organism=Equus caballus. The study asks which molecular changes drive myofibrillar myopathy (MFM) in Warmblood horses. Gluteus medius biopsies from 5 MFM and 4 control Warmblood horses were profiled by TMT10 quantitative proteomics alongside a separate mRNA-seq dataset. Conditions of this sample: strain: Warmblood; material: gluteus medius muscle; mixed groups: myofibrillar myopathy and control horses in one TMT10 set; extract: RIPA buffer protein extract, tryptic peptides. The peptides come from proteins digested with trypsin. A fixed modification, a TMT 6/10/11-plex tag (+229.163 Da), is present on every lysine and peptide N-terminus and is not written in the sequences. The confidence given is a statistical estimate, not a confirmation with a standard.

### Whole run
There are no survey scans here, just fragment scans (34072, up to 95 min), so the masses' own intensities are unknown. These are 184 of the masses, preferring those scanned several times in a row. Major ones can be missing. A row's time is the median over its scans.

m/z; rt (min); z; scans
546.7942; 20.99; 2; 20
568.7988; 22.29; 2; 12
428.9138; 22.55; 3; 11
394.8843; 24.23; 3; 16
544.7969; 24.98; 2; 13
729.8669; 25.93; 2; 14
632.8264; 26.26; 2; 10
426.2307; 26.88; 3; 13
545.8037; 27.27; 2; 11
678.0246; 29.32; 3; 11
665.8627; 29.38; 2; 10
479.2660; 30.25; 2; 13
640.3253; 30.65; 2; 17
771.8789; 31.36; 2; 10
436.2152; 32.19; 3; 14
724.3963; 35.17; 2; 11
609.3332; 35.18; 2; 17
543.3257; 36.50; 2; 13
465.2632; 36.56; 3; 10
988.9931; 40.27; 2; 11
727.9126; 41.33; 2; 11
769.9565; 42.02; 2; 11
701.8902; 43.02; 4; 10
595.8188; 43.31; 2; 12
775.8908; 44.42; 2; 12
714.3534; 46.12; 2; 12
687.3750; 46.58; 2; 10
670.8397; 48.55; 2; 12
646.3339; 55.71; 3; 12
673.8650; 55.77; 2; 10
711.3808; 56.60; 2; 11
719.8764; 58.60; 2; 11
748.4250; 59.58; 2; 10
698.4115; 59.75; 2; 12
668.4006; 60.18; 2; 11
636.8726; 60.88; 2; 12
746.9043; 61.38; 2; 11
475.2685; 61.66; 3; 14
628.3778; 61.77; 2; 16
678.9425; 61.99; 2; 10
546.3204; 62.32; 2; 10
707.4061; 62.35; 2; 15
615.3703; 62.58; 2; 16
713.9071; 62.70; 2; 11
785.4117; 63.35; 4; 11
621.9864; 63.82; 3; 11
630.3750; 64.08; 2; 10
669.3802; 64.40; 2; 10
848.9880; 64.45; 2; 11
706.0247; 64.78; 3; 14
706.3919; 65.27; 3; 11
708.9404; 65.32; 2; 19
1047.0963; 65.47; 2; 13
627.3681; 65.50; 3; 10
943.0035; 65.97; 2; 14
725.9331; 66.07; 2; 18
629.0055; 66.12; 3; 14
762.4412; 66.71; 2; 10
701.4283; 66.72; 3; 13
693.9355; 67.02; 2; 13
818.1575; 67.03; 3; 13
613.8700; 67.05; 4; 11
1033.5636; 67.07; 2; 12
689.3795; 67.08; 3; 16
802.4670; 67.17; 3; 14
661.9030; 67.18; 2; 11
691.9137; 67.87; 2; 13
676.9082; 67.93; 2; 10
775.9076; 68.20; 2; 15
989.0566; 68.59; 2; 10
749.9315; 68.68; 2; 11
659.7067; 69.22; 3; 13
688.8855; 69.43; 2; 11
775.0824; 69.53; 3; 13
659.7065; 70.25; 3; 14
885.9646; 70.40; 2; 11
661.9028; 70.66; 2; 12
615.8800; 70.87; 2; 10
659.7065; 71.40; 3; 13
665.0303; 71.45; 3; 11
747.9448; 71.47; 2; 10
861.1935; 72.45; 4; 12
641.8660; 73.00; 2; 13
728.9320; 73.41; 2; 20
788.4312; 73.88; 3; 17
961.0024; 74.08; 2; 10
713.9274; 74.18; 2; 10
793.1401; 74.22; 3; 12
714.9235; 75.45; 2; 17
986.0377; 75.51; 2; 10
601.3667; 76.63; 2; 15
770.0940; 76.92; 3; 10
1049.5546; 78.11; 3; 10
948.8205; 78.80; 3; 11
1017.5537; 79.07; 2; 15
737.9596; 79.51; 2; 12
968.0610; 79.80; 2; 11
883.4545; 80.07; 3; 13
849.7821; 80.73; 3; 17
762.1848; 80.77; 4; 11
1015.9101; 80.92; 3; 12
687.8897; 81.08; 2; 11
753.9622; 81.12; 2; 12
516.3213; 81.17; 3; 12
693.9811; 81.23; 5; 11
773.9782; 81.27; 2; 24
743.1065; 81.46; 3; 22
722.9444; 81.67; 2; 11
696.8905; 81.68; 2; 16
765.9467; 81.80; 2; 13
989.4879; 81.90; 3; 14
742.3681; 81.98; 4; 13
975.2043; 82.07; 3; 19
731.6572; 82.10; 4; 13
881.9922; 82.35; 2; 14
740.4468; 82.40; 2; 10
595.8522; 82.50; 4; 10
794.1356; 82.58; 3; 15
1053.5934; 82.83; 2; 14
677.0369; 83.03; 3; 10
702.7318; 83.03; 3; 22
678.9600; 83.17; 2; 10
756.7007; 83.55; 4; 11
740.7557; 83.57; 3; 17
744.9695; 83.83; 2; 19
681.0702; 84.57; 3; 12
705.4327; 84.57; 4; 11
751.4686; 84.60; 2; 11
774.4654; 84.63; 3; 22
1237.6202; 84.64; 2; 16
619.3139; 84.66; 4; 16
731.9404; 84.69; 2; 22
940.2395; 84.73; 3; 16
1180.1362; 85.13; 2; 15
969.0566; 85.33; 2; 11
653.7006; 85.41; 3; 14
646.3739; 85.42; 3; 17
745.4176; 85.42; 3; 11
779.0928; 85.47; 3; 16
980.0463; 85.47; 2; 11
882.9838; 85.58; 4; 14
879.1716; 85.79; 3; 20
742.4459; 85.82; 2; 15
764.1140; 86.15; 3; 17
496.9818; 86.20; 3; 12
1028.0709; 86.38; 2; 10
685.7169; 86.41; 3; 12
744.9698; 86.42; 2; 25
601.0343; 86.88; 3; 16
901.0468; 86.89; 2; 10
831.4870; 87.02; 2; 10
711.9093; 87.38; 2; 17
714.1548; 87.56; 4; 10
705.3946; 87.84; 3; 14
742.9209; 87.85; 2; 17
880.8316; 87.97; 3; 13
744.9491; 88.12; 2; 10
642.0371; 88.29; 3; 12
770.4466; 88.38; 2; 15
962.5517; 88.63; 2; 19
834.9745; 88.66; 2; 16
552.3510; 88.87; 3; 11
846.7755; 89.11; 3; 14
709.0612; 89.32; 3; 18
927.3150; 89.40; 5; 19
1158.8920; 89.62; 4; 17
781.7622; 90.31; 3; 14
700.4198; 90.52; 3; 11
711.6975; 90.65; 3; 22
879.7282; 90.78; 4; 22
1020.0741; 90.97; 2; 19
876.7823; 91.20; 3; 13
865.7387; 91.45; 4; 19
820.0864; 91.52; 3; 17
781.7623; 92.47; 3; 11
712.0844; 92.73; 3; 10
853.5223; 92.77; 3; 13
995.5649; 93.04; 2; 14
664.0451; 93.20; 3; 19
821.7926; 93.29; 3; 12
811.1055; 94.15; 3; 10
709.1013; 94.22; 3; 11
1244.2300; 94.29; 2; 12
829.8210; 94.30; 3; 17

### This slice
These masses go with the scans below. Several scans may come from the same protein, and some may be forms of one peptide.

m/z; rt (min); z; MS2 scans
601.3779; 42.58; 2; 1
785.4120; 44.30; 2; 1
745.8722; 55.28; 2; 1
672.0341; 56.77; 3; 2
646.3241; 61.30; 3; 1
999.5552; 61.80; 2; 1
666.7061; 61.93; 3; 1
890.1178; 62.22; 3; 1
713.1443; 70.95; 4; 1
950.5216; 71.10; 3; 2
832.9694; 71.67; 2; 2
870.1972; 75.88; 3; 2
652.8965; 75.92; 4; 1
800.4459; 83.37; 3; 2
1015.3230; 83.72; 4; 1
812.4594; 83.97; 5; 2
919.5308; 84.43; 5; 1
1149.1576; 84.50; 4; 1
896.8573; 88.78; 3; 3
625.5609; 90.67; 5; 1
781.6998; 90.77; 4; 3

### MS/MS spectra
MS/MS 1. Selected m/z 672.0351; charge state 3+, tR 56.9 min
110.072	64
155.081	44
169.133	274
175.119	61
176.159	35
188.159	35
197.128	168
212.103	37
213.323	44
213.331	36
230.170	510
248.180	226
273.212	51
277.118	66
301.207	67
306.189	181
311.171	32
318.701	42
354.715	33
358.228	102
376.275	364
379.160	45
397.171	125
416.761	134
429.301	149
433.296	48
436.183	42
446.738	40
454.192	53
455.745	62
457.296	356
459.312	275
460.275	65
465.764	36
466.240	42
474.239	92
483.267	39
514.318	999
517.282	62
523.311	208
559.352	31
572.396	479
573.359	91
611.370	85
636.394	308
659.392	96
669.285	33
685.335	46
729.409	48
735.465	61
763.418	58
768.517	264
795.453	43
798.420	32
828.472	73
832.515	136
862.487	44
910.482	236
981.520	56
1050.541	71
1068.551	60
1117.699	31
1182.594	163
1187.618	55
Possible sequences:
  AGVGPPSDASNPVLM(+15.99)K, probability 0.99
From: Titin (TTN, A0A9L0SSX3)
Peak assignments: 376.275 -> y1+; 523.311 -> y2+; 636.394 -> y3+; 318.701 -> y3++; 735.465 -> y4+; 832.515 -> y5+; 416.761 -> y5++; 301.207 -> b1+; 358.228 -> b2+; 457.296 -> b3+; 514.318 -> b4+; 611.370 -> b5+; 795.453 -> b7+; 910.482 -> b8+; 981.520 -> b9+; 1068.551 -> b10+; 1182.594 -> b11+; 459.312 -> y2-CH4SO+; 572.396 -> y3-CH4SO+; 768.517 -> y5-CH4SO+; 1050.541 -> b10-H2O+; 273.212 -> a1+; 429.301 -> a3+; 155.081 -> internal GP; 169.133 -> internal PV-CO; 197.128 -> internal PV; 212.103 -> internal NP; 311.171 -> internal NPV; 397.171 -> internal PPSD; 230.170 -> intact tag

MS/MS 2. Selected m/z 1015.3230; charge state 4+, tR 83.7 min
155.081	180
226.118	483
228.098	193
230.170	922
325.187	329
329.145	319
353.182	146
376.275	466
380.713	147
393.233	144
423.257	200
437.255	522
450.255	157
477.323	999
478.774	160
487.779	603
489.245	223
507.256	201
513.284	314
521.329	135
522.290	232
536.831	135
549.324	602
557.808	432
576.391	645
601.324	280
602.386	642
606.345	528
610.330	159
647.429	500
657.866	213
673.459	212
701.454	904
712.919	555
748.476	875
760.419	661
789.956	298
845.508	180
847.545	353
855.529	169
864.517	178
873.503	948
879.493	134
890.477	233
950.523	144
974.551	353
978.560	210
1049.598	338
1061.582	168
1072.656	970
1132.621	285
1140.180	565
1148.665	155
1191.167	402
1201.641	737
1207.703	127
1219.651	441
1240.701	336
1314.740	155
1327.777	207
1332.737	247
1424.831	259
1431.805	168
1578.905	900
Possible sequences:
  YGVGPGITSASIVANYPFKVPGPPGTPQVTAVTK, probability 0.99
From: Titin (TTN, A0A9L0SSX3)
Peak assignments: 376.275 -> y1+; 477.323 -> y2+; 576.391 -> y3+; 647.429 -> y4+; 748.476 -> y5+; 847.545 -> y6+; 1072.656 -> y8+; 536.831 -> y8++; 1327.777 -> y11+; 1424.831 -> y12+; 712.919 -> y12++; 1578.905 -> y14+; 789.956 -> y14++; 1140.180 -> y18++; 393.233 -> b1+; 450.255 -> b2+; 549.324 -> b3+; 606.345 -> b4+; 760.419 -> b6+; 873.503 -> b7+; 974.551 -> b8+; 1061.582 -> b9+; 1132.621 -> b10+; 1219.651 -> b11+; 1332.737 -> b12+; 1431.805 -> b13+; 1191.167 -> b19++; 1240.701 -> b20++; 1201.641 -> b11-H2O+; 521.329 -> a3+; 845.508 -> a7+; 155.081 -> internal GP; 226.118 -> internal PQ; 325.187 -> internal PQV; 353.182 -> internal PPGT; 507.256 -> internal PGPPGT; 602.386 -> internal PFK; 701.454 -> internal PFKV; 855.529 -> internal PFKVPG; 230.170 -> intact tag

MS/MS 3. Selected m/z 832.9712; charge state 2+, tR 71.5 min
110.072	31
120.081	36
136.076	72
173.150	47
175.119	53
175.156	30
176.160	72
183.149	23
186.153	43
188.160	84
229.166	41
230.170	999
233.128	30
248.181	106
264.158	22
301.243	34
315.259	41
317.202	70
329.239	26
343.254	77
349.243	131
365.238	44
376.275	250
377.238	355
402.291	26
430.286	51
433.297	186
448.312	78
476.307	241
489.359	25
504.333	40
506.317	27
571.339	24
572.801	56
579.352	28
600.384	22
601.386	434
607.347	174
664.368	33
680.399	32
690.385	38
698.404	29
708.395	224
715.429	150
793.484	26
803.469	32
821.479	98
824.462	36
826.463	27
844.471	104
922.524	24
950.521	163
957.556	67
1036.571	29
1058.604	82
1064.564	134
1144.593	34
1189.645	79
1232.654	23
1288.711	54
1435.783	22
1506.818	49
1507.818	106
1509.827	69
Possible sequences:
  FVMTIENPAGK, probability 0.99
From: Titin (TTN, A0A9L0SSX3)
Peak assignments: 376.275 -> y1+; 433.297 -> y2+; 504.333 -> y3+; 601.386 -> y4+; 715.429 -> y5+; 844.471 -> y6+; 957.556 -> y7+; 1058.604 -> y8+; 1189.645 -> y9+; 1288.711 -> y10+; 377.238 -> b1+; 476.307 -> b2+; 607.347 -> b3+; 708.395 -> b4+; 821.479 -> b5+; 950.521 -> b6+; 1064.564 -> b7+; 1232.654 -> b9+; 698.404 -> y5-NH3+; 826.463 -> y6-H2O+; 690.385 -> b4-H2O+; 803.469 -> b5-H2O+; 1144.593 -> b8-NH3+; 349.243 -> a1+; 448.312 -> a2+; 579.352 -> a3+; 680.399 -> a4+; 793.484 -> a5+; 922.524 -> a6+; 1036.571 -> a7+; 824.462 -> precursor-NH3++; 120.081 -> imm. F; 230.170 -> intact tag

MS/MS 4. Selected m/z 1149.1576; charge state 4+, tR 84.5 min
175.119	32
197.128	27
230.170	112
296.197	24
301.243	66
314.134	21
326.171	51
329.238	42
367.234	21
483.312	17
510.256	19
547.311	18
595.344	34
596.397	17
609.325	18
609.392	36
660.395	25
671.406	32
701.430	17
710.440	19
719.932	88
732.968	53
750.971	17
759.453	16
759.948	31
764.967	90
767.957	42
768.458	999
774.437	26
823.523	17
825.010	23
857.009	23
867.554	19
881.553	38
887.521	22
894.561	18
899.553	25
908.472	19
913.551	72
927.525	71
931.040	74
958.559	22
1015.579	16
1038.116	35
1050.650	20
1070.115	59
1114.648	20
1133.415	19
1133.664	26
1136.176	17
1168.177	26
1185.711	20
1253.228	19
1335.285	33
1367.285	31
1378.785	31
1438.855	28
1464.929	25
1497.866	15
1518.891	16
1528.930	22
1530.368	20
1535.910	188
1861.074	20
Possible sequences:
  VM(+15.99)AINLAGVGKPSLPSEPVVALDPIDPPGKPEVINVTR, probability 0.99
From: Titin (TTN, A0A9L0SSX3)
Peak assignments: 175.119 -> y1+; 701.430 -> y6+; 927.525 -> y8+; 671.406 -> y10++; 1438.855 -> y11+; 719.932 -> y11++; 1535.910 -> y12+; 768.458 -> y12++; 1861.074 -> y15+; 931.040 -> y15++; 329.238 -> b1+; 547.311 -> b3+; 660.395 -> b4+; 774.437 -> b5+; 887.521 -> b6+; 958.559 -> b7+; 1015.579 -> b8+; 1114.648 -> b9+; 1528.930 -> b11+; 764.967 -> b11++; 857.009 -> b13++; 913.551 -> b14++; 1070.115 -> b17++; 1168.177 -> b19++; 1253.228 -> b21++; 1367.285 -> b23++; 1518.891 -> y12-NH3+; 759.453 -> y12-H2O++; 759.948 -> y12-NH3++; 483.312 -> b3-CH4SO+; 596.397 -> b4-CH4SO+; 710.440 -> b5-CH4SO+; 823.523 -> b6-CH4SO+; 894.561 -> b7-CH4SO+; 1050.650 -> b9-CH4SO+; 1464.929 -> b11-CH4SO+; 301.243 -> a1+; 197.128 -> internal PV; 296.197 -> internal PVV; 314.134 -> internal PSE; 326.171 -> internal EPV; 367.234 -> internal PVVA; 510.256 -> internal PSEPV; 595.344 -> internal PVVALD; 609.325 -> internal PSEPVV; 609.392 -> internal PPGK; 230.170 -> intact tag

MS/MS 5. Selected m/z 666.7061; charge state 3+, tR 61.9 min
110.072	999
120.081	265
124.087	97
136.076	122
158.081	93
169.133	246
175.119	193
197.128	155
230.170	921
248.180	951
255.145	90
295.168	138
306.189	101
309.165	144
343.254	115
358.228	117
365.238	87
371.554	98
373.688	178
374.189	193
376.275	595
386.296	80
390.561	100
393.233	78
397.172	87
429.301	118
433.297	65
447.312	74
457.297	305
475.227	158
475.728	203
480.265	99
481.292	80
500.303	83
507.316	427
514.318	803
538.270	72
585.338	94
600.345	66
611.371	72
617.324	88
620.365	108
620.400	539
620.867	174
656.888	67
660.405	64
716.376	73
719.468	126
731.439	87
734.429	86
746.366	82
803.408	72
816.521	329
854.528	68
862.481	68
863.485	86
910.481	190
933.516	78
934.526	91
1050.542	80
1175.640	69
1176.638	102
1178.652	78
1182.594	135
Compared with scan 1, this peptide measures about 15.99 Da lighter. Shared peaks include scan 1's b2+, b3+, b4+, b5+, b8+, b11+ and y1+. Shifted by that mass: that scan's y2+ to 507.316, y3+ to 620.400, y4+ to 719.468, y5+ to 816.521.
Possible sequences:
  AGVGPPSDASNPVLMK, probability 0.99
From: Titin (TTN, A0A9L0SSX3)
Peak assignments: 376.275 -> y1+; 507.316 -> y2+; 620.400 -> y3+; 719.468 -> y4+; 816.521 -> y5+; 358.228 -> b2+; 457.297 -> b3+; 514.318 -> b4+; 611.371 -> b5+; 910.481 -> b8+; 1182.594 -> b11+; 1050.542 -> b10-H2O+; 429.301 -> a3+; 397.172 -> internal PPSD; 230.170 -> intact tag

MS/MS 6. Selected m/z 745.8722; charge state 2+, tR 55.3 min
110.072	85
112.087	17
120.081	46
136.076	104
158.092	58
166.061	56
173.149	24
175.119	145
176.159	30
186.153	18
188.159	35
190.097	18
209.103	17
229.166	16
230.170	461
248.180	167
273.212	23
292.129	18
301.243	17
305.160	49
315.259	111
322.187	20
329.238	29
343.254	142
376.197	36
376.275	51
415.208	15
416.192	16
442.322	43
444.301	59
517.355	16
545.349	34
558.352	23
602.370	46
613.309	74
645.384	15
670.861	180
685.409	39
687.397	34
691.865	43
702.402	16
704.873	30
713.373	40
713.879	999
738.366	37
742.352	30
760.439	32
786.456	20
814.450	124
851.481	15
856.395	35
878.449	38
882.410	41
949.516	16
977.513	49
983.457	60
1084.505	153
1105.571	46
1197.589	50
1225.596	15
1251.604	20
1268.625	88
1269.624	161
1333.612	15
Possible sequences:
  LTTGM(+15.99)EYQFR, probability 0.99
From: Titin (TTN, A0A9L0SSX3)
Peak assignments: 175.119 -> y1+; 322.187 -> y2+; 613.309 -> y4+; 742.352 -> y5+; 343.254 -> b1+; 444.301 -> b2+; 545.349 -> b3+; 602.370 -> b4+; 878.449 -> b6+; 158.092 -> y1-NH3+; 305.160 -> y2-NH3+; 882.410 -> y7-CH4SO+; 983.457 -> y8-CH4SO+; 1084.505 -> y9-CH4SO+; 685.409 -> b5-CH4SO+; 814.450 -> b6-CH4SO+; 977.513 -> b7-CH4SO+; 1105.571 -> b8-CH4SO+; 315.259 -> a1+; 517.355 -> a3+; 713.879 -> precursor-CH4SO++; 112.087 -> imm. R-NH3; 120.081 -> imm. F; 136.076 -> imm. Y; 230.170 -> intact tag

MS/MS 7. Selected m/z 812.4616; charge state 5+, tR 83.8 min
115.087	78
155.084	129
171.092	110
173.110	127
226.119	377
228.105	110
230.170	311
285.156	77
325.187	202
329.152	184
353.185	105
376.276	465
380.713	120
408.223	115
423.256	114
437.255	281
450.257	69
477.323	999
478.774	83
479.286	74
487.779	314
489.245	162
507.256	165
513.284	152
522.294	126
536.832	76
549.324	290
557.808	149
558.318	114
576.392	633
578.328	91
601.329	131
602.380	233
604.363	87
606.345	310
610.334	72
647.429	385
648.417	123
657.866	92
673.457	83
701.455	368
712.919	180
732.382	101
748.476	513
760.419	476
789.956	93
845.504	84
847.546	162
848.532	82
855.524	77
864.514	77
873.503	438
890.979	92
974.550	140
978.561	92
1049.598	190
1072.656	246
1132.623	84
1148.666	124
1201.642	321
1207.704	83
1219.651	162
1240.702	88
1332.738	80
Same neutral mass as scan 2, in a different charge state and at about the same time. Recurring here: that scan's y3+, y4+, y5+, y6+, y8+, y8++, y12++ and y14++.
Possible sequences:
  YGVGPGITSASIVANYPFKVPGPPGTPQVTAVTK, probability 0.99
From: Titin (TTN, A0A9L0SSX3)
Peak assignments: 376.276 -> y1+; 477.323 -> y2+; 576.392 -> y3+; 647.429 -> y4+; 748.476 -> y5+; 847.546 -> y6+; 1072.656 -> y8+; 536.832 -> y8++; 712.919 -> y12++; 789.956 -> y14++; 450.257 -> b2+; 549.324 -> b3+; 606.345 -> b4+; 760.419 -> b6+; 873.503 -> b7+; 974.550 -> b8+; 1132.623 -> b10+; 1219.651 -> b11+; 1332.738 -> b12+; 1240.702 -> b20++; 1201.642 -> b11-H2O+; 845.504 -> a7+; 226.119 -> internal PQ; 285.156 -> internal VAN; 325.187 -> internal PQV; 353.185 -> internal PPGT; 507.256 -> internal PGPPGT; 701.455 -> internal PFKV; 855.524 -> internal PFKVPG; 230.170 -> intact tag

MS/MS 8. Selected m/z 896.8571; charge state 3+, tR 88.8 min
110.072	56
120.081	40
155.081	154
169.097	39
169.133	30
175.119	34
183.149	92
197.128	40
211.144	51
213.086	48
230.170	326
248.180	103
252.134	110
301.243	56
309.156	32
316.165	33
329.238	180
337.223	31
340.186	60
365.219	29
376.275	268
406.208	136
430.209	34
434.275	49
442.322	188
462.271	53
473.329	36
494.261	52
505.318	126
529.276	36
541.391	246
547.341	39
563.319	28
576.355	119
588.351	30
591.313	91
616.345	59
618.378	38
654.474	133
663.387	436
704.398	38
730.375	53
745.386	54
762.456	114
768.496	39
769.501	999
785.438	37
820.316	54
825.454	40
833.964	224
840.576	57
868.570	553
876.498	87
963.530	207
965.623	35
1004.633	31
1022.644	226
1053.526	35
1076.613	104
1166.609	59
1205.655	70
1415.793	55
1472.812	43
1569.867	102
Possible sequences:
  VIVLDVPGPPGPIEISNVSAEK, probability 0.99
From: Titin (TTN, A0A9L0SSX3)
Peak assignments: 376.275 -> y1+; 505.318 -> y2+; 576.355 -> y3+; 663.387 -> y4+; 762.456 -> y5+; 876.498 -> y6+; 963.530 -> y7+; 1076.613 -> y8+; 1205.655 -> y9+; 1415.793 -> y11+; 1472.812 -> y12+; 1569.867 -> y13+; 785.438 -> y13++; 833.964 -> y14++; 329.238 -> b1+; 442.322 -> b2+; 541.391 -> b3+; 654.474 -> b4+; 769.501 -> b5+; 868.570 -> b6+; 965.623 -> b7+; 1022.644 -> b8+; 825.454 -> y14-NH3++; 1004.633 -> b8-H2O+; 301.243 -> a1+; 840.576 -> a6+; 155.081 -> internal PG; 169.133 -> internal VP-CO; 183.149 -> internal PI-CO; 197.128 -> internal VP; 211.144 -> internal PI; 252.134 -> internal PGP; 309.156 -> internal GPPG; 340.186 -> internal PIE; 365.219 -> internal PGPI; 406.208 -> internal PGPPG; 462.271 -> internal PPGPI; 494.261 -> internal PGPIE; 591.313 -> internal PPGPIE; 230.170 -> intact tag

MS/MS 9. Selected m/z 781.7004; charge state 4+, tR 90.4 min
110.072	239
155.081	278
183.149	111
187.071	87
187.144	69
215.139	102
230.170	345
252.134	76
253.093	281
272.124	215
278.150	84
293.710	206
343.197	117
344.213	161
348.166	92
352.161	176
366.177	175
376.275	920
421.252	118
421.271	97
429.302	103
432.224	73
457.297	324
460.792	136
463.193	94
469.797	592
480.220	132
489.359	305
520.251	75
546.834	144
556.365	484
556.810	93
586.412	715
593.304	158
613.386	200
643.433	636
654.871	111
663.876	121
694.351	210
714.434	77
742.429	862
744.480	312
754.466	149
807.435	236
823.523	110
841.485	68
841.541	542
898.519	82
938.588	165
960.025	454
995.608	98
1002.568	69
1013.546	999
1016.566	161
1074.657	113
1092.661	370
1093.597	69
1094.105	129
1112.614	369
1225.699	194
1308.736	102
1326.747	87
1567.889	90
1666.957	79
Possible sequences:
  NIVGEVGDVITIQVHDIPGPPTGPIK, probability 0.99
From: Titin (TTN, A0A9L0SSX3)
Peak assignments: 376.275 -> y1+; 489.359 -> y2+; 586.412 -> y3+; 293.710 -> y3++; 643.433 -> y4+; 744.480 -> y5+; 841.541 -> y6+; 421.271 -> y6++; 938.588 -> y7+; 469.797 -> y7++; 995.608 -> y8+; 1092.661 -> y9+; 546.834 -> y9++; 344.213 -> b1+; 457.297 -> b2+; 556.365 -> b3+; 613.386 -> b4+; 742.429 -> b5+; 898.519 -> b7+; 1013.546 -> b8+; 1112.614 -> b9+; 1225.699 -> b10+; 1326.747 -> b11+; 1567.889 -> b13+; 1666.957 -> b14+; 960.025 -> b16++; 1016.566 -> b17++; 1093.597 -> b19++; 823.523 -> y6-H2O+; 460.792 -> y7-H2O++; 1074.657 -> y9-H2O+; 1308.736 -> b11-H2O+; 429.302 -> a2+; 714.434 -> a5+; 155.081 -> internal PG; 187.071 -> internal GE; 187.144 -> internal IT-CO; 215.139 -> internal IT; 252.134 -> internal PGP; 253.093 -> internal HD; 272.124 -> internal VGD; 343.197 -> internal TIQ; 352.161 -> internal VHD; 366.177 -> internal HDI; 480.220 -> internal QVHD; 110.072 -> imm. H; 230.170 -> intact tag; 1094.105 -> b19++ isotope

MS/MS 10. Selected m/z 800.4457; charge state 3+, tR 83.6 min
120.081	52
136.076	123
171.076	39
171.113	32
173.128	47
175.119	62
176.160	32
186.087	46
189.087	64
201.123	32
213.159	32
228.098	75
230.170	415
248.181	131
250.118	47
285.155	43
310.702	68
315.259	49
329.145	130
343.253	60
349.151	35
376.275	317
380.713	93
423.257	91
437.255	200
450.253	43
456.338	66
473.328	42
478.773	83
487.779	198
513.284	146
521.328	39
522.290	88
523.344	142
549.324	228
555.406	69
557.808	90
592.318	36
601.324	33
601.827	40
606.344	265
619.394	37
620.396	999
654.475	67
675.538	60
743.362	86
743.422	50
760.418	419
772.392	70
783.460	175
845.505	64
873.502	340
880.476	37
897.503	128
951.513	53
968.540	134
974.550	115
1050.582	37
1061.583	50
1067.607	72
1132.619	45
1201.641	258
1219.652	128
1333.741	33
Against scan 2, the neutral mass is about 1658.95 Da lighter. The peaks in common include that scan's b4+, b6+, b7+, b8+, b9+, b10+, b11+ and y1+. Moved by the same mass, divided by the ion's charge: scan 2's y18++ to 310.702 (y3++ here).
Possible sequences:
  YGVGPGITSASIVANYPFK, probability 0.99
From: Titin (TTN, A0A9L0SSX3)
Peak assignments: 376.275 -> y1+; 523.344 -> y2+; 620.396 -> y3+; 310.702 -> y3++; 783.460 -> y4+; 897.503 -> y5+; 968.540 -> y6+; 1067.607 -> y7+; 450.253 -> b2+; 549.324 -> b3+; 606.344 -> b4+; 760.418 -> b6+; 873.502 -> b7+; 974.550 -> b8+; 1061.583 -> b9+; 1132.619 -> b10+; 1219.652 -> b11+; 880.476 -> y5-NH3+; 951.513 -> y6-NH3+; 1050.582 -> y7-NH3+; 1201.641 -> b11-H2O+; 521.328 -> a3+; 845.505 -> a7+; 171.076 -> internal TS-H2O; 171.113 -> internal GI; 173.128 -> internal SI-CO; 186.087 -> internal AN; 189.087 -> internal TS; 201.123 -> internal SI; 213.159 -> internal IV; 285.155 -> internal VAN; 349.151 -> internal ANY; 120.081 -> imm. F; 136.076 -> imm. Y; 230.170 -> intact tag

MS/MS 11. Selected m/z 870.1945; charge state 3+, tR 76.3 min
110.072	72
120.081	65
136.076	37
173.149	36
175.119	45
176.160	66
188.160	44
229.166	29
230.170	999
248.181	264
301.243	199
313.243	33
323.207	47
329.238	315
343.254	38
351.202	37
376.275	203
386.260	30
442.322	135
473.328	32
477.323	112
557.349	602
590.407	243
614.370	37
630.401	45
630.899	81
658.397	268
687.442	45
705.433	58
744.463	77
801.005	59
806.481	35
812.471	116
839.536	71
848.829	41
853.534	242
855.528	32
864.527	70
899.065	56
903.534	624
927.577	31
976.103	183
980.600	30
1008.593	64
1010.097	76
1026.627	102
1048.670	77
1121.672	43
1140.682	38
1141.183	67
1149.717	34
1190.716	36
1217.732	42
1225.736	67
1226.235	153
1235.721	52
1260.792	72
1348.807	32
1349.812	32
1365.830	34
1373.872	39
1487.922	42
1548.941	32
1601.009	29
Possible sequences:
  VLDTPGPVLNLKPTDITK, probability 0.99
From: Titin (TTN, A0A9L0SSX3)
Peak assignments: 376.275 -> y1+; 477.323 -> y2+; 590.407 -> y3+; 705.433 -> y4+; 806.481 -> y5+; 903.534 -> y6+; 1260.792 -> y7+; 630.899 -> y7++; 1373.872 -> y8+; 687.442 -> y8++; 1487.922 -> y9+; 744.463 -> y9++; 1601.009 -> y10+; 801.005 -> y10++; 899.065 -> y12++; 927.577 -> y13++; 976.103 -> y14++; 1026.627 -> y15++; 1140.682 -> y17++; 329.238 -> b1+; 442.322 -> b2+; 557.349 -> b3+; 658.397 -> b4+; 812.471 -> b6+; 1008.593 -> b8+; 1121.672 -> b9+; 1235.721 -> b10+; 1348.807 -> b11+; 853.534 -> b12++; 1010.097 -> b15++; 301.243 -> a1+; 630.401 -> a4+; 980.600 -> a8+; 864.527 -> precursor-NH3+++; 351.202 -> internal PGPV; 230.170 -> intact tag; 1141.183 -> y17++ isotope; 1349.812 -> b11+ isotope

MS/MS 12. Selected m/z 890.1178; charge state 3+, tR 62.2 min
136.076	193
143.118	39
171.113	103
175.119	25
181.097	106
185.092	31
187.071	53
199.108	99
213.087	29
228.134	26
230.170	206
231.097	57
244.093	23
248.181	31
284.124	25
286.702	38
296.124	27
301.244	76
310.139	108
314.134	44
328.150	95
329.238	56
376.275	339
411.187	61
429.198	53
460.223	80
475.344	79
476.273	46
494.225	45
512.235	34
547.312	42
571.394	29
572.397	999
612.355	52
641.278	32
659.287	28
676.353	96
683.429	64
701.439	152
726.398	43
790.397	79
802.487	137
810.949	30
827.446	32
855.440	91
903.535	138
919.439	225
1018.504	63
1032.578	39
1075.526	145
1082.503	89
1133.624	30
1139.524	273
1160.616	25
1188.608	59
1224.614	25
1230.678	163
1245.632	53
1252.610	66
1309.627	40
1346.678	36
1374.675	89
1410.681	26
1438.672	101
Possible sequences:
  VM(+15.99)AENEYGIGEPTETTEPVK, probability 0.99
From: Titin (TTN, A0A9L0SSX3)
Peak assignments: 376.275 -> y1+; 475.344 -> y2+; 572.397 -> y3+; 286.702 -> y3++; 701.439 -> y4+; 802.487 -> y5+; 903.535 -> y6+; 1032.578 -> y7+; 1133.624 -> y8+; 1230.678 -> y9+; 329.238 -> b1+; 476.273 -> b2+; 547.312 -> b3+; 676.353 -> b4+; 790.397 -> b5+; 919.439 -> b6+; 1082.503 -> b7+; 1139.524 -> b8+; 1252.610 -> b9+; 1309.627 -> b10+; 1438.672 -> b11+; 683.429 -> y4-H2O+; 612.355 -> b4-CH4SO+; 726.398 -> b5-CH4SO+; 855.440 -> b6-CH4SO+; 1018.504 -> b7-CH4SO+; 1075.526 -> b8-CH4SO+; 1188.608 -> b9-CH4SO+; 1245.632 -> b10-CH4SO+; 1374.675 -> b11-CH4SO+; 301.244 -> a1+; 1224.614 -> a9+; 1410.681 -> a11+; 143.118 -> internal GI-CO; 171.113 -> internal GI; 181.097 -> internal PT-H2O; 187.071 -> internal GE; 199.108 -> internal PT; 213.087 -> internal TE-H2O; 228.134 -> internal GIG; 231.097 -> internal TE; 244.093 -> internal EN; 284.124 -> internal GEP; 310.139 -> internal EPT-H2O; 328.150 -> internal EPT; 429.198 -> internal PTET; 659.287 -> internal PTETTE; 136.076 -> imm. Y; 230.170 -> intact tag

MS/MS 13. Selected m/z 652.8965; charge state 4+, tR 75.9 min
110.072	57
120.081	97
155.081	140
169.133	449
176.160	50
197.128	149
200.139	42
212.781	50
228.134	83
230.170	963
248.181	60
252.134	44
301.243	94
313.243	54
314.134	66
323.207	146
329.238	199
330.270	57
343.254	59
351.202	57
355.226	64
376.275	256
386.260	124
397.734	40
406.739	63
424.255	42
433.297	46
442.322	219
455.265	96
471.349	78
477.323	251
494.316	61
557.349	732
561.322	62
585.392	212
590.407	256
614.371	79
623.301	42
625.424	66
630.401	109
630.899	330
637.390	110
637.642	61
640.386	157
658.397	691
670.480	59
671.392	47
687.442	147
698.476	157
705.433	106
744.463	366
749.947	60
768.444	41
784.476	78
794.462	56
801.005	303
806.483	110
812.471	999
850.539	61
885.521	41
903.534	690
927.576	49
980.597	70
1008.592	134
The same neutral mass as scan 11, in a different charge state and at about the same time. Recurring here: scan 11's y4+, y5+, y6+, y7++, y8++, y9++, y10++ and y13++.
Possible sequences:
  VLDTPGPVLNLKPTDITK, probability 0.99
From: Titin (TTN, A0A9L0SSX3)
Peak assignments: 376.275 -> y1+; 477.323 -> y2+; 590.407 -> y3+; 705.433 -> y4+; 806.483 -> y5+; 903.534 -> y6+; 630.899 -> y7++; 687.442 -> y8++; 744.463 -> y9++; 801.005 -> y10++; 850.539 -> y11++; 927.576 -> y13++; 329.238 -> b1+; 442.322 -> b2+; 557.349 -> b3+; 658.397 -> b4+; 812.471 -> b6+; 1008.592 -> b8+; 885.521 -> y6-H2O+; 640.386 -> b4-H2O+; 794.462 -> b6-H2O+; 301.243 -> a1+; 630.401 -> a4+; 784.476 -> a6+; 980.597 -> a8+; 155.081 -> internal PG; 169.133 -> internal PV-CO; 197.128 -> internal PV; 200.139 -> internal LN-CO; 228.134 -> internal LN; 252.134 -> internal PGP; 314.134 -> internal DTP; 351.202 -> internal PGPV; 424.255 -> internal PVLN; 471.349 -> internal LK; 585.392 -> internal NLK; 671.392 -> internal KPTD; 698.476 -> internal LNLK; 230.170 -> intact tag

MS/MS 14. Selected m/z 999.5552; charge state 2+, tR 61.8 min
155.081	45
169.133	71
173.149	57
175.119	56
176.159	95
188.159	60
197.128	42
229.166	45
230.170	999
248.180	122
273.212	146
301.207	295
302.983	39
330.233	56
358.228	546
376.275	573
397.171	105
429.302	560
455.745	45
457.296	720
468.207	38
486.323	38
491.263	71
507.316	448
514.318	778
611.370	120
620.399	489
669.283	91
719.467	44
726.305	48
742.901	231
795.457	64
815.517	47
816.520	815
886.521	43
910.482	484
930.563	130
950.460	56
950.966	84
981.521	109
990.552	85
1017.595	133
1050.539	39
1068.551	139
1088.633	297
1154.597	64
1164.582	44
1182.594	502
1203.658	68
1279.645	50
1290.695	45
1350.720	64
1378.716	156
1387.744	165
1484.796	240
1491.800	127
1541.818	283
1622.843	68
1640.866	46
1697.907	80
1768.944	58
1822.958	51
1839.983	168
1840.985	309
Same neutral mass as scan 5, in a different charge state and at about the same time. Recurring here: scan 5's b5+, b8+, b11+, y1+, y2+, y3+, y4+ and y5+.
Possible sequences:
  AGVGPPSDASNPVLMK, probability 0.99
From: Titin (TTN, A0A9L0SSX3)
Peak assignments: 376.275 -> y1+; 507.316 -> y2+; 620.399 -> y3+; 719.467 -> y4+; 816.520 -> y5+; 930.563 -> y6+; 1017.595 -> y7+; 1088.633 -> y8+; 1203.658 -> y9+; 1290.695 -> y10+; 1387.744 -> y11+; 1484.796 -> y12+; 742.901 -> y12++; 1541.818 -> y13+; 1697.907 -> y15+; 301.207 -> b1+; 358.228 -> b2+; 457.296 -> b3+; 514.318 -> b4+; 611.370 -> b5+; 795.457 -> b7+; 910.482 -> b8+; 981.521 -> b9+; 1068.551 -> b10+; 1182.594 -> b11+; 1279.645 -> b12+; 1378.716 -> b13+; 1491.800 -> b14+; 1622.843 -> b15+; 1050.539 -> b10-H2O+; 1164.582 -> b11-H2O+; 273.212 -> a1+; 330.233 -> a2+; 429.302 -> a3+; 486.323 -> a4+; 1154.597 -> a11+; 1350.720 -> a13+; 990.552 -> precursor-H2O++; 155.081 -> internal GP; 169.133 -> internal PV-CO; 197.128 -> internal PV; 397.171 -> internal PPSD; 468.207 -> internal PPSDA; 230.170 -> intact tag

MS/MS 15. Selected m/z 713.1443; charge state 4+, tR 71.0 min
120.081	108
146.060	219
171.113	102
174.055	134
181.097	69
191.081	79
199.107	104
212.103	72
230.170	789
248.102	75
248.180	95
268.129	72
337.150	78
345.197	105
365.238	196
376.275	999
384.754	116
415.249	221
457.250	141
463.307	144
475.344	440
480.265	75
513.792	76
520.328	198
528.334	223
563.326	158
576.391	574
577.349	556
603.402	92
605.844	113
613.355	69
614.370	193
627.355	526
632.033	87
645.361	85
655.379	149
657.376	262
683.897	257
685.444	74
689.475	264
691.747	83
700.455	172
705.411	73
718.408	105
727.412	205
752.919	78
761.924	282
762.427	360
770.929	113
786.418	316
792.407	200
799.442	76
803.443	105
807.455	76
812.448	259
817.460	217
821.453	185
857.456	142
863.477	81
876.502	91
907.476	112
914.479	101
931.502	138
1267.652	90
Possible sequences:
  DIRPSDIVQISSTPTSSM(+15.99)LTVK, probability 0.99
From: Titin (TTN, A0A9L0SSX3)
Peak assignments: 376.275 -> y1+; 475.344 -> y2+; 576.391 -> y3+; 689.475 -> y4+; 345.197 -> b1+; 457.250 -> b6++; 513.792 -> b7++; 563.326 -> b8++; 627.355 -> b9++; 683.897 -> b10++; 727.412 -> b11++; 770.929 -> b12++; 821.453 -> b13++; 718.408 -> b11-H2O++; 761.924 -> b12-H2O++; 812.448 -> b13-H2O++; 171.113 -> internal TP-CO; 181.097 -> internal TP-H2O; 199.107 -> internal TP; 230.170 -> intact tag; 762.427 -> b12-H2O++ isotope

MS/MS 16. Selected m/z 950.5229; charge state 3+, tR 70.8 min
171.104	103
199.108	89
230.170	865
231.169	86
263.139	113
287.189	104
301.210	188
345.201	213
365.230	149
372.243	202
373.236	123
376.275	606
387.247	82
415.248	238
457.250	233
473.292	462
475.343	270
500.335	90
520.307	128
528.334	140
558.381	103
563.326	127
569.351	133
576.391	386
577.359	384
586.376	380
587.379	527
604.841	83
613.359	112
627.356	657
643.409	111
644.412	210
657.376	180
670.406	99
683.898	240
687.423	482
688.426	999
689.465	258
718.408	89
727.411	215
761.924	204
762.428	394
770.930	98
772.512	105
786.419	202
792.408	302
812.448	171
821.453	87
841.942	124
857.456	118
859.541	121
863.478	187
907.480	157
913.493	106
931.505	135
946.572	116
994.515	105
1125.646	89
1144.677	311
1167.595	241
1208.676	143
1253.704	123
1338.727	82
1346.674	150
The same neutral mass as scan 15, at another charge and at about the same time. Shared peaks include that scan's b9++, b10++, b11++, b12++, b13++, y1+, y2+ and y3+.
Possible sequences:
  DIRPSDIVQISSTPTSSM(+15.99)LTVK, probability 0.99
From: Titin (TTN, A0A9L0SSX3)
Peak assignments: 376.275 -> y1+; 475.343 -> y2+; 576.391 -> y3+; 1208.676 -> y9+; 604.841 -> y9++; 913.493 -> b6+; 457.250 -> b6++; 1125.646 -> b8+; 563.326 -> b8++; 1253.704 -> b9+; 627.356 -> b9++; 683.898 -> b10++; 727.411 -> b11++; 770.930 -> b12++; 821.453 -> b13++; 558.381 -> y3-H2O+; 772.512 -> y5-CH4SO+; 859.541 -> y6-CH4SO+; 946.572 -> y7-CH4SO+; 1144.677 -> y9-CH4SO+; 718.408 -> b11-H2O++; 761.924 -> b12-H2O++; 812.448 -> b13-H2O++; 230.170 -> intact tag

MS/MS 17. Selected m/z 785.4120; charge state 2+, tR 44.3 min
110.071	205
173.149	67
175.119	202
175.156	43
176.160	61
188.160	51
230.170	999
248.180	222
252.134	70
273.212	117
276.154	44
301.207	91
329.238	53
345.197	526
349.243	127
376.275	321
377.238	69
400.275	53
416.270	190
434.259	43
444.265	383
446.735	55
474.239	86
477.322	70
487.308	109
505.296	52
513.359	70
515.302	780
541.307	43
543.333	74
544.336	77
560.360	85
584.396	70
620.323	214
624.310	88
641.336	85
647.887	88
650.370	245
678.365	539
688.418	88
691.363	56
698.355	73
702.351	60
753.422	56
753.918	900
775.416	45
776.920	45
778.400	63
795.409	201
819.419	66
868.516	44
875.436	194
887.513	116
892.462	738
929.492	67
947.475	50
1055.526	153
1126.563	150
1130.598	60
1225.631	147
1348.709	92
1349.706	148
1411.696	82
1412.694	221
Possible sequences:
  DVAYPPGPPSNAR, probability 0.99
From: Titin (TTN, A0A9L0SSX3)
Peak assignments: 175.119 -> y1+; 641.336 -> y6+; 698.355 -> y7+; 795.409 -> y8+; 892.462 -> y9+; 446.735 -> y9++; 1055.526 -> y10+; 1126.563 -> y11+; 1225.631 -> y12+; 345.197 -> b1+; 444.265 -> b2+; 515.302 -> b3+; 678.365 -> b4+; 775.416 -> b5+; 929.492 -> b7+; 624.310 -> y6-NH3+; 875.436 -> y9-NH3+; 416.270 -> a2+; 487.308 -> a3+; 650.370 -> a4+; 252.134 -> internal PPG; 230.170 -> intact tag

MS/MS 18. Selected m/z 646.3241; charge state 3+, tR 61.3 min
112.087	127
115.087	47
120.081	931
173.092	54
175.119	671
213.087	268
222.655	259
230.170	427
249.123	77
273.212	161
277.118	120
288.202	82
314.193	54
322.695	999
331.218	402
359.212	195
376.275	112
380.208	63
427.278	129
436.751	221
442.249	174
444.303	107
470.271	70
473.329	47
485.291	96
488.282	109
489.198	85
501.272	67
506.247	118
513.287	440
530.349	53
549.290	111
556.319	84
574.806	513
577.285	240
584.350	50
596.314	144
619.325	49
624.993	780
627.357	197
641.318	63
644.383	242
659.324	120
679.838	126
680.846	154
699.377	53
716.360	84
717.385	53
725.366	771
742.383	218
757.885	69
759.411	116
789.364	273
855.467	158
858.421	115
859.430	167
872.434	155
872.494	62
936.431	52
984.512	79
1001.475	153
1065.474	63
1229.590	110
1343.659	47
Possible sequences:
  EM(+15.99)APDFELDAELRR, probability 0.99
From: Titin (TTN, A0A9L0SSX3)
Peak assignments: 175.119 -> y1+; 331.218 -> y2+; 444.303 -> y3+; 222.655 -> y3++; 644.383 -> y5+; 322.695 -> y5++; 759.411 -> y6+; 380.208 -> y6++; 872.494 -> y7+; 436.751 -> y7++; 501.272 -> y8++; 574.806 -> y9++; 680.846 -> y11++; 716.360 -> y12++; 359.212 -> b1+; 506.247 -> b2+; 577.285 -> b3+; 789.364 -> b5+; 936.431 -> b6+; 1065.474 -> b7+; 314.193 -> y2-NH3+; 427.278 -> y3-NH3+; 556.319 -> y4-NH3+; 627.357 -> y5-NH3+; 742.383 -> y6-NH3+; 855.467 -> y7-NH3+; 984.512 -> y8-NH3+; 1343.659 -> y11-NH3+; 442.249 -> b2-CH4SO+; 513.287 -> b3-CH4SO+; 725.366 -> b5-CH4SO+; 872.434 -> b6-CH4SO+; 1001.475 -> b7-CH4SO+; 1229.590 -> b9-CH4SO+; 549.290 -> a3+; 624.993 -> precursor-CH4SO+++; 213.087 -> internal PD; 249.123 -> internal FE-CO; 277.118 -> internal FE; 470.271 -> internal AELR; 489.198 -> internal PDFE; 112.087 -> imm. R-NH3; 120.081 -> imm. F; 230.170 -> intact tag

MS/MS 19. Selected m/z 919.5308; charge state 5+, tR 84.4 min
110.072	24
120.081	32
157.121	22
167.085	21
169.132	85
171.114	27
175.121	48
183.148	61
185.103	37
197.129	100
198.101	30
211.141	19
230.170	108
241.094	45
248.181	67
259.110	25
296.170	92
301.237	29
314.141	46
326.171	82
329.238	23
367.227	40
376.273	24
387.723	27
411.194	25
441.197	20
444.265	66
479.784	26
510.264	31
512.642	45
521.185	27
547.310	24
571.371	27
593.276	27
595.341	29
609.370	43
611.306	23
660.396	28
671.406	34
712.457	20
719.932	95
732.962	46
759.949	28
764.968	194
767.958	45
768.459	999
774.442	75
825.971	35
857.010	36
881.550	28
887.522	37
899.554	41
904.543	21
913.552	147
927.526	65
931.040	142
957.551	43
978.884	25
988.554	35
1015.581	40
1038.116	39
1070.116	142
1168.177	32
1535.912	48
The same neutral mass as scan 4, at another charge and at about the same time. Recurring here: scan 4's b19++, y1+, y8+, y10++, y11++, y12+, y12++ and y15++.
Possible sequences:
  VM(+15.99)AINLAGVGKPSLPSEPVVALDPIDPPGKPEVINVTR, probability 0.99
From: Titin (TTN, A0A9L0SSX3)
Peak assignments: 175.121 -> y1+; 927.526 -> y8+; 671.406 -> y10++; 719.932 -> y11++; 1535.912 -> y12+; 768.459 -> y12++; 512.642 -> y12+++; 825.971 -> y13++; 931.040 -> y15++; 988.554 -> y16++; 329.238 -> b1+; 547.310 -> b3+; 660.396 -> b4+; 774.442 -> b5+; 887.522 -> b6+; 1015.581 -> b8+; 764.968 -> b11++; 857.010 -> b13++; 913.552 -> b14++; 1070.116 -> b17++; 1168.177 -> b19++; 759.949 -> y12-NH3++; 904.543 -> b14-H2O++; 169.132 -> internal PV-CO; 171.114 -> internal VA; 197.129 -> internal PV; 326.171 -> internal EPV; 441.197 -> internal DPID; 595.341 -> internal PVVALD; 611.306 -> internal PSLPSE; 230.170 -> intact tag

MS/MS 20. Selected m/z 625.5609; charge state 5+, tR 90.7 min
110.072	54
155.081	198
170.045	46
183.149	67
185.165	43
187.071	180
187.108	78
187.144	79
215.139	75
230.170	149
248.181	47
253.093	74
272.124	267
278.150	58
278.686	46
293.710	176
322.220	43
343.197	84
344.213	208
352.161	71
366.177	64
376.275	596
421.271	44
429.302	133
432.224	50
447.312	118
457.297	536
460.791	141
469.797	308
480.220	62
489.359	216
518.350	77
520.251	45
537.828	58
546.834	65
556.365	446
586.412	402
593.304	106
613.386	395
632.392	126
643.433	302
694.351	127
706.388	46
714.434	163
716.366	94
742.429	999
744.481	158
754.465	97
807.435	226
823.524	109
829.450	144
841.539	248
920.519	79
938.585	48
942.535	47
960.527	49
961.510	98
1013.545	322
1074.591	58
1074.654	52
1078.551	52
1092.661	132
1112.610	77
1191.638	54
The same neutral mass as scan 9, in a different charge state and at about the same time. Recurring here: scan 9's y4+, y5+, y6+, y6++, y7+, y7++, y9+ and y9++.
Possible sequences:
  NIVGEVGDVITIQVHDIPGPPTGPIK, probability 0.99
From: Titin (TTN, A0A9L0SSX3)
Peak assignments: 376.275 -> y1+; 489.359 -> y2+; 586.412 -> y3+; 293.710 -> y3++; 643.433 -> y4+; 322.220 -> y4++; 744.481 -> y5+; 841.539 -> y6+; 421.271 -> y6++; 938.585 -> y7+; 469.797 -> y7++; 1092.661 -> y9+; 546.834 -> y9++; 344.213 -> b1+; 457.297 -> b2+; 556.365 -> b3+; 613.386 -> b4+; 742.429 -> b5+; 1013.545 -> b8+; 1112.610 -> b9+; 823.524 -> y6-H2O+; 460.791 -> y7-H2O++; 1074.654 -> y9-H2O+; 537.828 -> y9-H2O++; 429.302 -> a2+; 714.434 -> a5+; 155.081 -> internal PG; 187.071 -> internal GE; 187.144 -> internal IT-CO; 215.139 -> internal IT; 253.093 -> internal HD; 272.124 -> internal VGD; 343.197 -> internal TIQ; 352.161 -> internal VHD; 366.177 -> internal HDI; 480.220 -> internal QVHD; 110.072 -> imm. H; 230.170 -> intact tag

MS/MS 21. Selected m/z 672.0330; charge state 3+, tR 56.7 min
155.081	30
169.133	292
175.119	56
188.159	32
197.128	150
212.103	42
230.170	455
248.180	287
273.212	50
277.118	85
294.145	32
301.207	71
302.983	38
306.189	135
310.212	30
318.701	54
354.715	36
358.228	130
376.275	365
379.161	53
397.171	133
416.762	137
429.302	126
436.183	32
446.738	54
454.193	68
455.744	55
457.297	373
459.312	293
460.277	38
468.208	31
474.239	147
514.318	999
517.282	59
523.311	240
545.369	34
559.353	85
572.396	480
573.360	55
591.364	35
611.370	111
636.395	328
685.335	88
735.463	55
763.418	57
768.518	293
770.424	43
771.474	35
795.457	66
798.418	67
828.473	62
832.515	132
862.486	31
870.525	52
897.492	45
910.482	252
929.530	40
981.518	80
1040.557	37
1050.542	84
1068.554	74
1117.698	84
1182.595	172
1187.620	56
Same precursor as scan 1 and at about the same time. The peaks in common include scan 1's b11+, y1+, y2+, y3+, y3++, y4+, y5+ and y5++.
Possible sequences:
  AGVGPPSDASNPVLM(+15.99)K, probability 0.99
From: Titin (TTN, A0A9L0SSX3)
Peak assignments: 376.275 -> y1+; 523.311 -> y2+; 636.395 -> y3+; 318.701 -> y3++; 735.463 -> y4+; 832.515 -> y5+; 416.762 -> y5++; 301.207 -> b1+; 358.228 -> b2+; 457.297 -> b3+; 514.318 -> b4+; 611.370 -> b5+; 795.457 -> b7+; 910.482 -> b8+; 981.518 -> b9+; 1068.554 -> b10+; 1182.595 -> b11+; 459.312 -> y2-CH4SO+; 572.396 -> y3-CH4SO+; 768.518 -> y5-CH4SO+; 929.530 -> y6-NH3+; 1050.542 -> b10-H2O+; 273.212 -> a1+; 429.302 -> a3+; 1040.557 -> a10+; 155.081 -> internal GP; 169.133 -> internal PV-CO; 197.128 -> internal PV; 212.103 -> internal NP; 310.212 -> internal PVL; 397.171 -> internal PPSD; 468.208 -> internal PPSDA; 230.170 -> intact tag

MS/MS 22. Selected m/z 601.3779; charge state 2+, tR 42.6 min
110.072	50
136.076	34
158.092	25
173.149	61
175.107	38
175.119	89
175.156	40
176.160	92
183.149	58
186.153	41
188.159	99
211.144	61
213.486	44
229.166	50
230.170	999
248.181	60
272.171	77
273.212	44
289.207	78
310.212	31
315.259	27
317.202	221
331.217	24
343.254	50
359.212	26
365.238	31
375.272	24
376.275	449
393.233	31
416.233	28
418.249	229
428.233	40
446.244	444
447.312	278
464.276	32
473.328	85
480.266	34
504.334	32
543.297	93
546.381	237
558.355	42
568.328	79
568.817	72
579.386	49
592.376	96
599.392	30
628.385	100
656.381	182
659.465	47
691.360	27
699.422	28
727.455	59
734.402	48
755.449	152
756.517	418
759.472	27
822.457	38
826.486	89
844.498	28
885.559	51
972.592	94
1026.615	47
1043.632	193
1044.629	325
Possible sequences:
  SEPIVAK, probability 0.99
From: Titin (TTN, A0A9L0SSX3)
Peak assignments: 376.275 -> y1+; 447.312 -> y2+; 546.381 -> y3+; 659.465 -> y4+; 756.517 -> y5+; 885.559 -> y6+; 317.202 -> b1+; 446.244 -> b2+; 543.297 -> b3+; 656.381 -> b4+; 755.449 -> b5+; 826.486 -> b6+; 428.233 -> b2-H2O+; 289.207 -> a1+; 418.249 -> a2+; 628.385 -> a4+; 727.455 -> a5+; 592.376 -> precursor-H2O++; 183.149 -> internal PI-CO; 211.144 -> internal PI; 310.212 -> internal PIV; 230.170 -> intact tag

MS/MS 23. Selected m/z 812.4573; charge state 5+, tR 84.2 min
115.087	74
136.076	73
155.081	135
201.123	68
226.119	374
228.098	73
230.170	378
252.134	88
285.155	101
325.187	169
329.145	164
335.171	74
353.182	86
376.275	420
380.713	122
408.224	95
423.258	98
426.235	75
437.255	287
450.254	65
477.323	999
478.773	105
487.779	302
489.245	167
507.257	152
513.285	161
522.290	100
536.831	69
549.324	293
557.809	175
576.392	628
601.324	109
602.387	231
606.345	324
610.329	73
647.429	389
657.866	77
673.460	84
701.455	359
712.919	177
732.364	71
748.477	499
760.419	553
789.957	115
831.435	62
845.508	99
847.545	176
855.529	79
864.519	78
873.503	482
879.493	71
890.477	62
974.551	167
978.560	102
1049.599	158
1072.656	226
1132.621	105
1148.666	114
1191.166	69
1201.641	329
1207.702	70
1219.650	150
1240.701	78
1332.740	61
The same neutral mass as scan 2, in a different charge state and at about the same time. Recurring here: scan 2's y3+, y4+, y5+, y6+, y8+, y8++, y12++ and y14++.
Possible sequences:
  YGVGPGITSASIVANYPFKVPGPPGTPQVTAVTK, probability 0.99
From: Titin (TTN, A0A9L0SSX3)
Peak assignments: 376.275 -> y1+; 477.323 -> y2+; 576.392 -> y3+; 647.429 -> y4+; 748.477 -> y5+; 847.545 -> y6+; 1072.656 -> y8+; 536.831 -> y8++; 712.919 -> y12++; 789.957 -> y14++; 450.254 -> b2+; 549.324 -> b3+; 606.345 -> b4+; 760.419 -> b6+; 873.503 -> b7+; 974.551 -> b8+; 1132.621 -> b10+; 1219.650 -> b11+; 1332.740 -> b12+; 1191.166 -> b19++; 1240.701 -> b20++; 1201.641 -> b11-H2O+; 845.508 -> a7+; 155.081 -> internal GP; 201.123 -> internal SI; 226.119 -> internal PQ; 252.134 -> internal PGP; 285.155 -> internal VAN; 325.187 -> internal PQV; 353.182 -> internal PPGT; 426.235 -> internal TPQV; 507.257 -> internal PGPPGT; 602.387 -> internal PFK; 701.455 -> internal PFKV; 855.529 -> internal PFKVPG; 136.076 -> imm. Y; 230.170 -> intact tag

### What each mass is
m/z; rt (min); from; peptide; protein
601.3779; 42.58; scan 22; SEPIVAK; TTN
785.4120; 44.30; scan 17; DVAYPPGPPSNAR; TTN
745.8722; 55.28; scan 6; LTTGM(+15.99)EYQFR; TTN
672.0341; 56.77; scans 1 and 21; AGVGPPSDASNPVLM(+15.99)K; TTN
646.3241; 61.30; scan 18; EM(+15.99)APDFELDAELRR; TTN
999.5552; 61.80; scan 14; AGVGPPSDASNPVLMK; TTN
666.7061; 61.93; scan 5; AGVGPPSDASNPVLMK; TTN
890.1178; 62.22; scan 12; VM(+15.99)AENEYGIGEPTETTEPVK; TTN
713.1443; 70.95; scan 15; DIRPSDIVQISSTPTSSM(+15.99)LTVK; TTN
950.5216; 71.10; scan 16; DIRPSDIVQISSTPTSSM(+15.99)LTVK; TTN
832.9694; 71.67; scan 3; FVMTIENPAGK; TTN
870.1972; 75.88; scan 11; VLDTPGPVLNLKPTDITK; TTN
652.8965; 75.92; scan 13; VLDTPGPVLNLKPTDITK; TTN
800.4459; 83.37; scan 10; YGVGPGITSASIVANYPFK; TTN
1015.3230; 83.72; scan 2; YGVGPGITSASIVANYPFKVPGPPGTPQVTAVTK; TTN
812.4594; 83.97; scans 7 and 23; YGVGPGITSASIVANYPFKVPGPPGTPQVTAVTK; TTN
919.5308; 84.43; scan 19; VM(+15.99)AINLAGVGKPSLPSEPVVALDPIDPPGKPEVINVTR; TTN
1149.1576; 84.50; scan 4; VM(+15.99)AINLAGVGKPSLPSEPVVALDPIDPPGKPEVINVTR; TTN
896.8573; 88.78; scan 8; VIVLDVPGPPGPIEISNVSAEK; TTN
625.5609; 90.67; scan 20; NIVGEVGDVITIQVHDIPGPPTGPIK; TTN
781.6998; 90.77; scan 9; NIVGEVGDVITIQVHDIPGPPTGPIK; TTN

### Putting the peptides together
- Scans 1, 2, 3, 4, 5, 6, 7, 8, 9, 10, 11, 12, 13, 14, 15, 16, 17, 18, 19, 20, 21, 22 and 23: 14 peptides of Titin (TTN, A0A9L0SSX3). These scans cover residues 20096-20102, 20182-20219, 20351-20372, 20399-20420, 20584-20612, 20703-20716, 20777-20787, 20796-20813, 20873-20892, 21074-21099, 21155-21164 and 21171-21204 of its 33401 residues.